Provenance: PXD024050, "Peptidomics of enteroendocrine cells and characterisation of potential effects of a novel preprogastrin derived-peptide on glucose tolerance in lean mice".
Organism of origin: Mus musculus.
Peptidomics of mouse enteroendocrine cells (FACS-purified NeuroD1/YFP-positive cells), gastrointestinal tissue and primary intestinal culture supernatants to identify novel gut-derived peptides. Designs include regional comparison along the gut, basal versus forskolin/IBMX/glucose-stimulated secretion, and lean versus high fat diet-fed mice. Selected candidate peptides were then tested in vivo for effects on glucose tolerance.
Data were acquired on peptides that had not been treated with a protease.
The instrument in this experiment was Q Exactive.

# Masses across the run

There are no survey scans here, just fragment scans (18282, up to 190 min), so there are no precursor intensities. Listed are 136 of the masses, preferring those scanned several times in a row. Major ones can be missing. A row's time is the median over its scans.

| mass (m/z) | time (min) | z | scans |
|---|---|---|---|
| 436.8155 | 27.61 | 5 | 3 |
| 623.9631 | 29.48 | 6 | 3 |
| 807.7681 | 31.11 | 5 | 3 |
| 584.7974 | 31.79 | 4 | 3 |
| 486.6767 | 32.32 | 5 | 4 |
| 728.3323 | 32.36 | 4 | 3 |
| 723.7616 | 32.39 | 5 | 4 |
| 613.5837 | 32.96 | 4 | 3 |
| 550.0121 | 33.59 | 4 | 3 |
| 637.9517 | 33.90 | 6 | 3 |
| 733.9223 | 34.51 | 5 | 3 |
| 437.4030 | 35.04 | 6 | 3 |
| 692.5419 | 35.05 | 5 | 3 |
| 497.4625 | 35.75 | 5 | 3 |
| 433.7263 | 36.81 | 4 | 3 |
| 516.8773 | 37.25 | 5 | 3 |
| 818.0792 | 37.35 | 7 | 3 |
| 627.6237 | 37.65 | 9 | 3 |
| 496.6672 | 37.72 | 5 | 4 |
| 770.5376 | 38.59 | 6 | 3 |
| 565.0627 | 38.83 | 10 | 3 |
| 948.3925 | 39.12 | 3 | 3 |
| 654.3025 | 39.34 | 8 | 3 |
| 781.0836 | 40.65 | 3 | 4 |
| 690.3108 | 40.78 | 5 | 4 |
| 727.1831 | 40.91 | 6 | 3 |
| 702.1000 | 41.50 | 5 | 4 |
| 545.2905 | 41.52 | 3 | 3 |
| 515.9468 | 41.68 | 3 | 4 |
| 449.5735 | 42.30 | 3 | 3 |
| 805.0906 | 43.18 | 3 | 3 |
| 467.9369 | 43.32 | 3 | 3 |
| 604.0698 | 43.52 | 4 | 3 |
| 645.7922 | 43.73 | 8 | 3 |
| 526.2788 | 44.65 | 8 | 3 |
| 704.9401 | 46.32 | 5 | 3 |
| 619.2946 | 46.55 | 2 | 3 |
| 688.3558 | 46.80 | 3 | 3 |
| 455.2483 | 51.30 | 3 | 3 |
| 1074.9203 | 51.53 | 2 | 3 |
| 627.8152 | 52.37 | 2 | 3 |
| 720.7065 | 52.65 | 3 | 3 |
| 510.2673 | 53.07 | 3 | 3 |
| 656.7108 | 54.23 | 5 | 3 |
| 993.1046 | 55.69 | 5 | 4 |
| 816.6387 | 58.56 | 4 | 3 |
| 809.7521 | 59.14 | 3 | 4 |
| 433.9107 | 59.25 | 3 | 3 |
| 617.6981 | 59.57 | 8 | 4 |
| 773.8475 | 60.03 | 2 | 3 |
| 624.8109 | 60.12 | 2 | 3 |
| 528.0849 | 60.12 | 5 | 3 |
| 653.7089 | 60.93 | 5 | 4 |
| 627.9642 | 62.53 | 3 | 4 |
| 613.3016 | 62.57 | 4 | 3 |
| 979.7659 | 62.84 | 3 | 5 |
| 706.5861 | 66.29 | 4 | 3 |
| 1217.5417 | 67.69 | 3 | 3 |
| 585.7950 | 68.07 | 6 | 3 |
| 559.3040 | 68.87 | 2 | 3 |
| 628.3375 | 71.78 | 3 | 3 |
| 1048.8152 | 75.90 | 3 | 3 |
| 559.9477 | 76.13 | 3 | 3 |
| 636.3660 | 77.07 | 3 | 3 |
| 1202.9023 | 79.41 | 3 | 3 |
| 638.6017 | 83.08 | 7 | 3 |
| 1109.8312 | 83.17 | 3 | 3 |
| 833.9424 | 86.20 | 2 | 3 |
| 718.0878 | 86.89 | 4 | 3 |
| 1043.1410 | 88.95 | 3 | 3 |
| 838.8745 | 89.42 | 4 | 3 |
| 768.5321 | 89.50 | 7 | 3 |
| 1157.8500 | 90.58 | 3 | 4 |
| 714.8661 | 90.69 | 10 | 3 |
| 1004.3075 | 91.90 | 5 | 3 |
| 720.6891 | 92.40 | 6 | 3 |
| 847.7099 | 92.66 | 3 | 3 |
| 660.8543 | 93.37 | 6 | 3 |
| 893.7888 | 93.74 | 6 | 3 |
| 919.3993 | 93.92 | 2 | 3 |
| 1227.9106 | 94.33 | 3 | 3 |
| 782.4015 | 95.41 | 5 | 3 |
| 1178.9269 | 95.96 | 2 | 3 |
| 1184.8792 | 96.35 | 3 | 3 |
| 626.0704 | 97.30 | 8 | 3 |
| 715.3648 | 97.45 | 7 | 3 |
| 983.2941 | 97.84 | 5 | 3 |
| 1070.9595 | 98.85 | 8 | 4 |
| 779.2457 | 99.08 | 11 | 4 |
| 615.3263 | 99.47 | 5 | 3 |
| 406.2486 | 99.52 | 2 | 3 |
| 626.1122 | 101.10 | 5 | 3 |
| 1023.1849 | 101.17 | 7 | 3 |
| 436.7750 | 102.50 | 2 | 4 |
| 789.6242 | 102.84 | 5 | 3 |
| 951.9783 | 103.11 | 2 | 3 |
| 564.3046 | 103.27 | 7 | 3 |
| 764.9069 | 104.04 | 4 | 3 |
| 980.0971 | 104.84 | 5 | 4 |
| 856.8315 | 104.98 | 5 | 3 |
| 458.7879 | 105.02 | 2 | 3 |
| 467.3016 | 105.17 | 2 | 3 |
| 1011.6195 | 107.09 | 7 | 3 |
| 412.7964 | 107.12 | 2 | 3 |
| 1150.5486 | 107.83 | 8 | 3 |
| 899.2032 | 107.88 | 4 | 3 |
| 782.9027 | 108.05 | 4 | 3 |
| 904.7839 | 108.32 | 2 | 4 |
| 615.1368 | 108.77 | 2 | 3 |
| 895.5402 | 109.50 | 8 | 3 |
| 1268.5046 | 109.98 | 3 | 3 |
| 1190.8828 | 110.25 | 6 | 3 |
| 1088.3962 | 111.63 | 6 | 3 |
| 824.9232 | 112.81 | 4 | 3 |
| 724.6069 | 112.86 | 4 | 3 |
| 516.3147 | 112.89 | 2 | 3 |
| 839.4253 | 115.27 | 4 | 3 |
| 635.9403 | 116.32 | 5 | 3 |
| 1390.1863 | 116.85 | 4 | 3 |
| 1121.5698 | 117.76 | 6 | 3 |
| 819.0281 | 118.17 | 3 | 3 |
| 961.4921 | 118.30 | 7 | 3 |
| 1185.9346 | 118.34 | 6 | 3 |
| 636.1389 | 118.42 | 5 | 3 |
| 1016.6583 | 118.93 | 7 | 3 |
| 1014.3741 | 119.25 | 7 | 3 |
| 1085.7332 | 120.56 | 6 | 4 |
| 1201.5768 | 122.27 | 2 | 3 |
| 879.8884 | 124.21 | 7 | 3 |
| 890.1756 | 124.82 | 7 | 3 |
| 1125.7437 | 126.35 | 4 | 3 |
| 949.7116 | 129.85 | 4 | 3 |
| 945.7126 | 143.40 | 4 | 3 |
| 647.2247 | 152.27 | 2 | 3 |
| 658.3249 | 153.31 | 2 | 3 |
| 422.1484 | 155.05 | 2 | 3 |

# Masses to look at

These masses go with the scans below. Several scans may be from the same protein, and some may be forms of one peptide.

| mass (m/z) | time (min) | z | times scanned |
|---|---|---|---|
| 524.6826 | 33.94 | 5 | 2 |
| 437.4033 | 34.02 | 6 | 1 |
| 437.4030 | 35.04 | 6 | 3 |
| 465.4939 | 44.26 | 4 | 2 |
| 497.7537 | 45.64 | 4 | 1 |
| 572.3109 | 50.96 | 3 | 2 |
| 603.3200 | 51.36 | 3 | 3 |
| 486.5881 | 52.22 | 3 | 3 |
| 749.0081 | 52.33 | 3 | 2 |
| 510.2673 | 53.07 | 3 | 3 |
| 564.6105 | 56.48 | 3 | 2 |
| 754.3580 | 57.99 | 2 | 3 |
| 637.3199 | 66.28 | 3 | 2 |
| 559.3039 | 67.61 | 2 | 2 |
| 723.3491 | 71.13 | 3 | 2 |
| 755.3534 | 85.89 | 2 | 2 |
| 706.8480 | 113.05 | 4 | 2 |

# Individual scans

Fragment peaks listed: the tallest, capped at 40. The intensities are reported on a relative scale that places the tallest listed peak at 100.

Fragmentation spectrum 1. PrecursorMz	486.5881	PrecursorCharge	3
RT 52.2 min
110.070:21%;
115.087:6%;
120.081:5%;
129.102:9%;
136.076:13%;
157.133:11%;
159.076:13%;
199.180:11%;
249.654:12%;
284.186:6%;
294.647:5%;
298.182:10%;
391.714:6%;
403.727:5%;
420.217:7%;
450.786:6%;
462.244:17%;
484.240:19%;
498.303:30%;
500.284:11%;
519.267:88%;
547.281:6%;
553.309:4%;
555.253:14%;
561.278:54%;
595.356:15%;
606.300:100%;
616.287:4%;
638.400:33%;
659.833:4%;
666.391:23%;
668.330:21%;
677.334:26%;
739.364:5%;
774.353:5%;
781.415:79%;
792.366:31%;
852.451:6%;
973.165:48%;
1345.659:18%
Ranked matches:
1) LLRDPADASGTRW: high, 99%
Source protein: Secretogranin-1 (Chgb, P16014)
Identified fragments:
606.300: y5
519.267: y4
781.415: b7
638.400: a6
792.366: y7
498.303: b4
677.334: y6
666.391: b6
462.244: y3
595.356: b5
159.076: internal-AS
249.654: b4++
199.180: a2
298.182: b5++
852.451: b8
294.647: y5-H2O++
774.353: y7-H2O
616.287: y11++

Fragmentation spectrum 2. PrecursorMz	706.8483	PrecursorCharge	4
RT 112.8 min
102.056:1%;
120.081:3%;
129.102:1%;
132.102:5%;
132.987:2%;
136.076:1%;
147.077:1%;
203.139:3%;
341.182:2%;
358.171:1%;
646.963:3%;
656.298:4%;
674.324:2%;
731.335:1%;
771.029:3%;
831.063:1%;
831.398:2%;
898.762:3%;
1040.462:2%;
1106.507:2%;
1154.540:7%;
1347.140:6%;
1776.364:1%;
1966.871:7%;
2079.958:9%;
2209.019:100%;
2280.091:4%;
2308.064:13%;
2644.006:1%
Ranked matches:
1) PVDNRDHNEEMVTRC(cam)IIEVLSNAL: fairly high, 90%
Source protein: Secretogranin-1 (Chgb, P16014)
Identified fragments:
2209.019: b18
2308.064: b19
2079.958: b17
1966.871: b16
1154.540: b19++
1347.140: b23++
132.102: y1
656.298: b16+++
2280.091: a19
203.139: y2
102.056: imm(E)

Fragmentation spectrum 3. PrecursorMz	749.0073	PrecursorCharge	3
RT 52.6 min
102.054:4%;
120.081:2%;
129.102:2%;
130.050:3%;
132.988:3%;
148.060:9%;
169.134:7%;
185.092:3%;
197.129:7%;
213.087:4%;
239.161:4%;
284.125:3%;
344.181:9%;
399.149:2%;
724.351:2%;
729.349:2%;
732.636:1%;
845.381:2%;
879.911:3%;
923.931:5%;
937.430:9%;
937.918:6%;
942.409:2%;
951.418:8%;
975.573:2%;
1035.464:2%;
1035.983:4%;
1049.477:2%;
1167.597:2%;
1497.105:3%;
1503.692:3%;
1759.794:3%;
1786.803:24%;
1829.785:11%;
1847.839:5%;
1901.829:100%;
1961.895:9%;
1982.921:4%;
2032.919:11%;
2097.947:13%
Ranked matches:
1) DPADASGTRWASSREDAGAPVE: low, 60%
2) something unlisted: low, 40%
Source protein: Secretogranin-1 (Chgb, P16014), if the peptide is right
Identified fragments:
1901.829: b19
2097.947: b21
2032.919: y20
1961.895: y19
148.060: y1
344.181: y3
951.418: b19++
197.129: internal-PV
169.134: internal-PV-CO
923.931: y18++
213.087: b2
102.054: imm(E)
185.092: a2
284.125: b3
879.911: y17-NH3++
130.050: y1-H2O
942.409: b19-H2O++
399.149: b4
1049.477: b21++

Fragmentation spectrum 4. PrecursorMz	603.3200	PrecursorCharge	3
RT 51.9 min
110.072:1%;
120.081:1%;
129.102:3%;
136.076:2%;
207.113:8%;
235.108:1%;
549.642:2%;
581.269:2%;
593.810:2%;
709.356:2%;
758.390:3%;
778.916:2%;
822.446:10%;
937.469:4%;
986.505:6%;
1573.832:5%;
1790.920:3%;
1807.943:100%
Ranked matches:
1) SFARAPQLDLKRQYD: fairly high, 90%
Source protein: Secretogranin-1 (Chgb, P16014)
Identified fragments:
1807.943: p
822.446: y6
207.113: a2
986.505: b9
1573.832: y13
937.469: y7
758.390: b7
778.916: y13-NH3++
581.269: y4
136.076: imm(Y)
709.356: y5
235.108: b2
120.081: imm(F)

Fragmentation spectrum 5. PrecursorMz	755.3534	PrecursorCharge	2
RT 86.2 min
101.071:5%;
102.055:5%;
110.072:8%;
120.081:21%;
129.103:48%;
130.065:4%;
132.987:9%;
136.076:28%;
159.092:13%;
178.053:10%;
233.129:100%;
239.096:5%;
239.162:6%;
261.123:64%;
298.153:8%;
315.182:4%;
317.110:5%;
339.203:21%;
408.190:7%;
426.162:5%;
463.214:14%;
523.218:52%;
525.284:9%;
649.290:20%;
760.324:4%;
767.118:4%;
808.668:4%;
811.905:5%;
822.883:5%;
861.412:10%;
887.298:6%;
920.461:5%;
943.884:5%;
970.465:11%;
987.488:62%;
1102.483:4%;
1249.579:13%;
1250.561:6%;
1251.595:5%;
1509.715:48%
Ranked matches:
1) PYFDPLQWKNSD: fairly high, 90%
Source protein: Secretogranin-1 (Chgb, P16014)
Identified fragments:
233.129: a2
261.123: b2
987.488: y8
523.218: b4
136.076: imm(Y)
120.081: imm(F)
339.203: internal-PLQ
649.290: y5
463.214: y4
1249.579: y10
159.092: imm(W)
970.465: y8-NH3
861.412: b7
525.284: internal-PLQW
408.190: b3
317.110: y3-H2O
426.162: internal-YFD
101.071: imm(Q)
760.324: y6-NH3
315.182: internal-WK

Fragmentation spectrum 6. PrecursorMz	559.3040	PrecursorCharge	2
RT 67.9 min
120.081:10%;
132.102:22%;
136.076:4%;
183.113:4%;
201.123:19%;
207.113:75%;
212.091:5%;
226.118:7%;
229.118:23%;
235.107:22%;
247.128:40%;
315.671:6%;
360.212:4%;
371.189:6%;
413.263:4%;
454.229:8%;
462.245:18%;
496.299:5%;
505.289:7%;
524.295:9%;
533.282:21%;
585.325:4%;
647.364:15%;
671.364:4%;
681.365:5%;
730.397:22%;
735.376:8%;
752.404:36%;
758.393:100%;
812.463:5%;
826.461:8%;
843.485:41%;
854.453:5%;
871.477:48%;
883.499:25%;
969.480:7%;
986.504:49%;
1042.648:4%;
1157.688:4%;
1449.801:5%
Compared with scan 4, the neutral mass is about 690.34 Da lighter. Recurring here: scan 4's b2, b7 and b9. Moved by the same mass: that scan's y6 to 132.102 (y1 here), y7 to 247.128 (y2 here), y13 to 883.499 (y8 here).
Ranked matches:
1) SFARAPQLDL: high, 99%
Source protein: Secretogranin-1 (Chgb, P16014)
Identified fragments:
758.393: b7
207.113: a2
986.504: b9
871.477: b8
843.485: a8
247.128: y2
883.499: y8
229.118: y2-H2O
132.102: y1
730.397: a7
235.107: b2
533.282: b5
462.245: b4
120.081: imm(F)
454.229: internal-PQLD
505.289: a5
969.480: b9-NH3
226.118: internal-PQ
315.671: b6++
371.189: b7-NH3++
812.463: y7
854.453: b8-NH3
585.325: y5
360.212: y3

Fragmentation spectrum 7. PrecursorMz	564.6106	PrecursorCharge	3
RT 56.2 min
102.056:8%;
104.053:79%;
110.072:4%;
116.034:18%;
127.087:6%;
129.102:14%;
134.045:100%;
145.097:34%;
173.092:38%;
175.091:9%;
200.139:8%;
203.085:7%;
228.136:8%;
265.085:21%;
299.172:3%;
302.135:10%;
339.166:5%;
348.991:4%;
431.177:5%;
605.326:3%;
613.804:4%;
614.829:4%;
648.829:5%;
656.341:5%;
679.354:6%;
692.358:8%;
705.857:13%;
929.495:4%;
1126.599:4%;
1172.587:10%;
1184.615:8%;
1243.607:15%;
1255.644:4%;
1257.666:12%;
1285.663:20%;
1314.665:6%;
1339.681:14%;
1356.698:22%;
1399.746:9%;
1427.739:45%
Ranked matches:
1) TAEEKKELENLAAMD: high, 99%
Source protein: Secretogranin-1 (Chgb, P16014)
Identified fragments:
134.045: y1
104.053: imm(M)
1427.739: b13
173.092: b2
145.097: a2
1356.698: b12
265.085: y2
1285.663: b11
116.034: y1-H2O
1339.681: b12-NH3
705.857: b13-NH3++
1257.666: a11
302.135: b3
1172.587: b10
1399.746: a13
175.091: internal-AM-CO
200.139: internal-NL-CO
102.056: imm(E)
228.136: internal-NL
203.085: internal-AM
431.177: b4
929.495: b8
299.172: internal-NLA

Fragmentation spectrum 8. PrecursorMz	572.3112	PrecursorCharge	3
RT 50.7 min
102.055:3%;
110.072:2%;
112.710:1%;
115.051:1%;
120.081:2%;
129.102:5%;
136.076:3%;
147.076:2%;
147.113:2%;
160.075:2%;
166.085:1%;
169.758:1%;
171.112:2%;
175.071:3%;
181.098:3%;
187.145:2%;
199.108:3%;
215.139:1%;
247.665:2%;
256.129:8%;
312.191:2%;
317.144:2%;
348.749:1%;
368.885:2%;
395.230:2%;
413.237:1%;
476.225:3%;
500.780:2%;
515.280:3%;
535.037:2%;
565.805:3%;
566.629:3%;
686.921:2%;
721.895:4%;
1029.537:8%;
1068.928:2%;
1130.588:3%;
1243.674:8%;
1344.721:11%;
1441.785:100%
Ranked matches:
1) SSVPTITPEC(cam)RQVLK: high, 99%
Source protein: Secretogranin-1 (Chgb, P16014)
Identified fragments:
1441.785: y12
1344.721: y11
256.129: b3-H2O
1029.537: y8
1243.674: y10
129.102: y1-H2O
566.629: p-NH3+++
199.108: internal-PT
565.805: y9++
1130.588: y9
102.055: imm(E)
181.098: internal-PT-H2O
175.071: b2
515.280: y8++
147.076: a2
187.145: internal-TI-CO
312.191: internal-PTI
147.113: y1
171.112: internal-PT-CO
413.237: internal-PTIT
215.139: internal-TI

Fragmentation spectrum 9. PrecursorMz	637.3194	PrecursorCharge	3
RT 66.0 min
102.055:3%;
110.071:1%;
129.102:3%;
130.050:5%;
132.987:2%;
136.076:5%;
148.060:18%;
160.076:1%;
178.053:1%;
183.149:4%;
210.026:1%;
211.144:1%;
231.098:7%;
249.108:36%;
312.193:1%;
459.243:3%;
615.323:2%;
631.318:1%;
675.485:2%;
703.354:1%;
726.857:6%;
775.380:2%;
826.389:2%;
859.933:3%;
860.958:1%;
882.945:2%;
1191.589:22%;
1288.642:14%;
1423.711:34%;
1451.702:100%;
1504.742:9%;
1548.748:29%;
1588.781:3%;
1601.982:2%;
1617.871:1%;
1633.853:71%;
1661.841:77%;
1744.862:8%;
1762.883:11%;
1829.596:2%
Ranked matches:
1) VRFPDRQYEPYPITE: high, 99%
Source protein: Secretogranin-1 (Chgb, P16014)
Identified fragments:
1451.702: b11
1661.841: b13
1633.853: a13
249.108: y2
1423.711: a11
1548.748: b12
1191.589: b9
148.060: y1
1288.642: b10
1762.883: b14
1744.862: b14-H2O
231.098: y2-H2O
130.050: y1-H2O
136.076: imm(Y)
183.149: internal-PI-CO
102.055: imm(E)
459.243: y4
615.323: b5
211.144: internal-PI
631.318: p-H2O+++
312.193: internal-PIT

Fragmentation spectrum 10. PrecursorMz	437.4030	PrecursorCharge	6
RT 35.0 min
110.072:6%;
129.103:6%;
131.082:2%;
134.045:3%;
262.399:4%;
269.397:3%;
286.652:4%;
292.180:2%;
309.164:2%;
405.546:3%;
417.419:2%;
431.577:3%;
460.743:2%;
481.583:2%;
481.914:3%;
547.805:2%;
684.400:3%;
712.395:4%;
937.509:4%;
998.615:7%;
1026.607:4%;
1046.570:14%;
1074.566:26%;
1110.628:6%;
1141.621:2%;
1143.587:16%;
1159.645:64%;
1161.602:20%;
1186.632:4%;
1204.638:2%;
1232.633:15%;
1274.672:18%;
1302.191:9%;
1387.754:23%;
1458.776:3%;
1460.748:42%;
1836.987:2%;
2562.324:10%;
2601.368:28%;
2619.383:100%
Ranked matches:
1) RGRGREPGAHSALDTREEKRLLD: fairly high, 90%
Source protein: Secretogranin-1 (Chgb, P16014)
Identified fragments:
2619.383: p
1159.645: y9
1460.748: b14
1074.566: b10
1387.754: y11
1161.602: b11
1274.672: y10
1143.587: b11-H2O
1232.633: b12
1046.570: a10
110.072: imm(H)
937.509: b9
712.395: b6
134.045: y1
684.400: a6
1204.638: a12
460.743: b9-NH3++
292.180: b5++

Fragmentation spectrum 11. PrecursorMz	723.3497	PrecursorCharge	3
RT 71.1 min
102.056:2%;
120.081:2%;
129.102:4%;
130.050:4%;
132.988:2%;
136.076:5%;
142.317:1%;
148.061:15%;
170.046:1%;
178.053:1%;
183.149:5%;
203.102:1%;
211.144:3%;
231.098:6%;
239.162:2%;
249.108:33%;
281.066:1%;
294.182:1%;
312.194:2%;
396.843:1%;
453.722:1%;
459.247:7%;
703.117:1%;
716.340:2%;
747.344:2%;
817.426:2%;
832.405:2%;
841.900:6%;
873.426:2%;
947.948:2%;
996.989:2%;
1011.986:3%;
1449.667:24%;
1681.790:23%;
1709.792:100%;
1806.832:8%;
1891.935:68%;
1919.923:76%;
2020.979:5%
Compared with scan 9, this peptide measures about 258.09 Da heavier. The peaks in common include scan 9's y1, y2 and y4. Moved by the same mass: scan 9's b5 to 873.426 (b7 here), b9 to 1449.667 (b11 here), b11 to 1709.792 (b13 here), b12 to 1806.832 (b14 here), b13 to 1919.923 (b15 here).
Ranked matches:
1) EEVRFPDRQYEPYPITE: fairly high, 90%
Source protein: Secretogranin-1 (Chgb, P16014)
Identified fragments:
1709.792: b13
1919.923: b15
1891.935: y15-H2O
249.108: y2
1449.667: b11
1681.790: a13
148.061: y1
1806.832: b14
459.247: y4
231.098: a2
2020.979: b16
183.149: internal-PI-CO
136.076: imm(Y)
130.050: y1-H2O
211.144: internal-PI
312.194: internal-PIT
102.056: a1
873.426: b7
716.340: b11-H2O++
120.081: imm(F)
294.182: internal-PIT-H2O

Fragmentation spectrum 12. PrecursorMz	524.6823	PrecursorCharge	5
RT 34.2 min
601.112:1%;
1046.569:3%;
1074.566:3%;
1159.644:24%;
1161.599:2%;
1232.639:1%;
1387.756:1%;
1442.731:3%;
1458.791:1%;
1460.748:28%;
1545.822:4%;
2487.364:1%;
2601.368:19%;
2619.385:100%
Same neutral mass as scan 10, in a different charge state. The peaks in common include scan 10's b10, b11, b12, b14, y9 and y11.
Ranked matches:
1) RGRGREPGAHSALDTREEKRLLD: low, 60%
2) something unlisted: low, 40%
Source protein: Secretogranin-1 (Chgb, P16014), if the peptide is right
Identified fragments:
2619.385: p
1460.748: b14
1159.644: y9
1545.822: y13
1442.731: b14-H2O
1074.566: b10
1046.569: a10
1161.599: b11
1232.639: b12
1387.756: y11
1458.791: y12

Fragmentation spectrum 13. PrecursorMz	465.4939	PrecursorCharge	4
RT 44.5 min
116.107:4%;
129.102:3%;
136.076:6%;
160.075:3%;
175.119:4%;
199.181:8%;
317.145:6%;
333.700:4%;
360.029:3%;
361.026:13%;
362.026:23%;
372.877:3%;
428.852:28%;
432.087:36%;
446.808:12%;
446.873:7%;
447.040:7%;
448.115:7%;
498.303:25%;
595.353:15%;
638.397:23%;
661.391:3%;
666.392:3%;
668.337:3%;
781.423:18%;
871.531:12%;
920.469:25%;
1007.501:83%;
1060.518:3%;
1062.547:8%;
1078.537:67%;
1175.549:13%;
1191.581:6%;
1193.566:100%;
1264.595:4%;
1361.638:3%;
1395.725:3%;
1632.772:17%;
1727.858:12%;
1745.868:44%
Relative to scan 1, the neutral mass is about 401.20 Da heavier. Recurring here: that scan's b4, b5, b6 and b7. Moved by the same mass: that scan's y4 to 920.469 (y8 here), y5 to 1007.501 (y9 here), y6 to 1078.537 (y10 here), y7 to 1193.566 (y11 here).
Ranked matches:
1) LLRDPADASGTRWASSR: high, 99%
Source protein: Secretogranin-1 (Chgb, P16014)
Identified fragments:
1193.566: y11
1007.501: y9
1078.537: y10
1745.868: y16
498.303: b4
920.469: y8
638.397: a6
781.423: b7
1632.772: y15
595.353: b5
1175.549: y11-H2O
1727.858: y16-H2O
199.181: a2
317.145: internal-ASGT
1264.595: y12
333.700: b6++
175.119: y1
666.392: b6
1060.518: y10-H2O

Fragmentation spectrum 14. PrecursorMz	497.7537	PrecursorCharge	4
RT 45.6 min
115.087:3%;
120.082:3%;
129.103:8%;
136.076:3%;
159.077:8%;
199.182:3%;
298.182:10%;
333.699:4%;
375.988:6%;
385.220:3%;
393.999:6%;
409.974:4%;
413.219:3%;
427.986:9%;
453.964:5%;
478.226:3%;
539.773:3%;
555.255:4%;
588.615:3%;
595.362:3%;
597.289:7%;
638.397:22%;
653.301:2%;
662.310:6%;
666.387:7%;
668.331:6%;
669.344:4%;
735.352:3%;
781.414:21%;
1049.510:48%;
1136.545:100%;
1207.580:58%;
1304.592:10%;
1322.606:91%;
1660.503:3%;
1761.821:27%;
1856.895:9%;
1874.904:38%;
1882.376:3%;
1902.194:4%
Compared with scan 13, the neutral mass is about 129.04 Da heavier. Recurring here: scan 13's b5, b6, b6++ and b7. Shifted by that mass: that scan's y8 to 1049.510 (y9 here), y9 to 1136.545 (y10 here), y10 to 1207.580 (y11 here), y11 to 1322.606 (y12 here), y15 to 1761.821 (y16 here).
Ranked matches:
1) LLRDPADASGTRWASSRE: high, 99%
Source protein: Secretogranin-1 (Chgb, P16014)
Identified fragments:
1136.545: y10
1322.606: y12
1207.580: y11
1049.510: y9
1874.904: y17
1761.821: y16
638.397: a6
781.414: b7
298.182: b5++
1304.592: y12-H2O
1856.895: y17-H2O
159.077: internal-AS
666.387: b6
333.699: b6++
595.362: b5
385.220: internal-LRD
478.226: y4
199.182: a2
653.301: y12-NH3++

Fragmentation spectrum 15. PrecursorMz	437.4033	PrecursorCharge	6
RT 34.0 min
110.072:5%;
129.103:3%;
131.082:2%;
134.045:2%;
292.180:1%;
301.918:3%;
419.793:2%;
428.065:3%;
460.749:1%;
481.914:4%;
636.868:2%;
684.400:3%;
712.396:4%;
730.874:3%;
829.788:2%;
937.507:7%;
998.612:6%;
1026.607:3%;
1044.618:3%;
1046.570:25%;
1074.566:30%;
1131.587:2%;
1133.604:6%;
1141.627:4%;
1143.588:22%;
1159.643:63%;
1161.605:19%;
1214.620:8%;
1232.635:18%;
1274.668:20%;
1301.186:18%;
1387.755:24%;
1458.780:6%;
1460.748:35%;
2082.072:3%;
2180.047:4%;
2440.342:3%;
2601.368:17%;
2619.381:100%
The same precursor as scan 10. The peaks in common include scan 10's b10, b11, b12, b14, y1, y9, y10 and y11.
Ranked matches:
1) RGRGREPGAHSALDTREEKRLLD: fairly high, 90%
Source protein: Secretogranin-1 (Chgb, P16014)
Identified fragments:
2619.381: p
1159.643: y9
1460.748: b14
1074.566: b10
1046.570: a10
1387.755: y11
1143.588: b11-H2O
1274.668: y10
1161.605: b11
1232.635: b12
1214.620: b12-H2O
937.507: b9
1458.780: y12
1133.604: a11
110.072: imm(H)
1141.627: y9-H2O
712.396: b6
730.874: b14++
684.400: a6
134.045: y1
460.749: b9-NH3++
292.180: b5++

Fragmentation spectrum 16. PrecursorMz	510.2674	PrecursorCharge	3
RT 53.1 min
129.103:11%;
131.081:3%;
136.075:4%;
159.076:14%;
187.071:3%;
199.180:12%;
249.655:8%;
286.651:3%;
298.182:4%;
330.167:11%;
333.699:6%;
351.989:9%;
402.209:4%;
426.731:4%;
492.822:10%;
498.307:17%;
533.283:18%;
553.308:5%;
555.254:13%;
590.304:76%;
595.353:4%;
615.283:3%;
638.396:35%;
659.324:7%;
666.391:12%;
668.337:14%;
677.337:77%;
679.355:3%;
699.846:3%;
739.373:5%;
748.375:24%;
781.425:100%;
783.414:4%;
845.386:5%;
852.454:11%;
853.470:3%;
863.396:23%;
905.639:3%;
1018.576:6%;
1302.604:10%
Against scan 1, the neutral mass is about 71.04 Da heavier. The peaks in common include that scan's b4, b4++, b5, b5++, b6, b7 and b8. Shifted by that mass: that scan's y3 to 533.283 (y4 here), y4 to 590.304 (y5 here), y5 to 677.337 (y6 here), y6 to 748.375 (y7 here), y7 to 863.396 (y8 here).
Ranked matches:
1) LLRDPADASGTRWA: high, 99%
Source protein: Secretogranin-1 (Chgb, P16014)
Identified fragments:
781.425: b7
677.337: y6
590.304: y5
638.396: a6
748.375: y7
863.396: y8
533.283: y4
498.307: b4
159.076: internal-AS
666.391: b6
199.180: a2
852.454: b8
330.167: y6-H2O++
1302.604: y12
249.655: b4++
659.324: y6-H2O
333.699: b6++
845.386: y8-H2O
402.209: internal-SGTR
426.731: b8++
595.353: b5
298.182: b5++
187.071: internal-AD
131.081: internal-AS-CO
699.846: y13-NH3++
286.651: y5-H2O++

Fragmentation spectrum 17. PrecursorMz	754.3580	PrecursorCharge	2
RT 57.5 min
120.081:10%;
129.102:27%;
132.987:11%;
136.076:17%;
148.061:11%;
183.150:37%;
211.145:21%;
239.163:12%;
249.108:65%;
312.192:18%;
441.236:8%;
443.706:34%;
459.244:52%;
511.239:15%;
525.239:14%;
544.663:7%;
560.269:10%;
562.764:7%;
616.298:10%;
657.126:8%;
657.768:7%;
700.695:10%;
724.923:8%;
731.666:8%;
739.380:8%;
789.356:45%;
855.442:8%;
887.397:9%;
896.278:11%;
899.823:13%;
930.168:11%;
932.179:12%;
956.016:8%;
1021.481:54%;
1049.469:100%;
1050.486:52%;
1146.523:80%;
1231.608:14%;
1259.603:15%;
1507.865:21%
Compared with scan 9, the neutral mass is about 402.23 Da lighter. The peaks in common include scan 9's y1, y2 and y4. Shifted by that mass: that scan's b9 to 789.356 (b6 here), b11 to 1049.469 (b8 here), b12 to 1146.523 (b9 here), b13 to 1259.603 (b10 here).
Ranked matches:
1) PDRQYEPYPITE: high, 99%
Source protein: Secretogranin-1 (Chgb, P16014)
Identified fragments:
1049.469: b8
1146.523: b9
249.108: y2
1021.481: a8
459.244: y4
789.356: b6
183.150: internal-PI-CO
443.706: b7++
211.145: internal-PI
312.192: internal-PIT
136.076: imm(Y)
1259.603: b10
525.239: b8++
1231.608: a10
148.061: y1
441.236: y4-H2O

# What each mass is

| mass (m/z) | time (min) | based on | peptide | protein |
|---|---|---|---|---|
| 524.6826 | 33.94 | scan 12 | RGRGREPGAHSALDTREEKRLLD (uncertain) | Chgb, if the peptide is right |
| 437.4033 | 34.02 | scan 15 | RGRGREPGAHSALDTREEKRLLD | Chgb |
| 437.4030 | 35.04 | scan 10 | RGRGREPGAHSALDTREEKRLLD | Chgb |
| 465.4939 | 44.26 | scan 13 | LLRDPADASGTRWASSR | Chgb |
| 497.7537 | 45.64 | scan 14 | LLRDPADASGTRWASSRE | Chgb |
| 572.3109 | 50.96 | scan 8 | SSVPTITPEC(cam)RQVLK | Chgb |
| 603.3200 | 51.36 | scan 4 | SFARAPQLDLKRQYD | Chgb |
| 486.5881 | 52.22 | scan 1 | LLRDPADASGTRW | Chgb |
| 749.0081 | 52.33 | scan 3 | DPADASGTRWASSREDAGAPVE (uncertain) | Chgb, if the peptide is right |
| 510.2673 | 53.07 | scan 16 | LLRDPADASGTRWA | Chgb |
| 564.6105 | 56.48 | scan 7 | TAEEKKELENLAAMD | Chgb |
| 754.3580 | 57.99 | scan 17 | PDRQYEPYPITE | Chgb |
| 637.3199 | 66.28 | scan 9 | VRFPDRQYEPYPITE | Chgb |
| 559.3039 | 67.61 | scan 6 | SFARAPQLDL | Chgb |
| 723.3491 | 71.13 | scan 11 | EEVRFPDRQYEPYPITE | Chgb |
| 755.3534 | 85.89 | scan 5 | PYFDPLQWKNSD | Chgb |
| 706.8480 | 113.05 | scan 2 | PVDNRDHNEEMVTRC(cam)IIEVLSNAL | Chgb |

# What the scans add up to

- Scans 1, 2, 4, 5, 6, 7, 8, 9, 10, 11, 13, 14, 15, 16 and 17: 14 peptides of Secretogranin-1 (Chgb, P16014). These scans cover residues 22-45, 48-62, 85-102, 418-440, 495-511, 522-533, 588-602 and 649-663 of its 677 residues. Scans 3 and 12 may belong here too.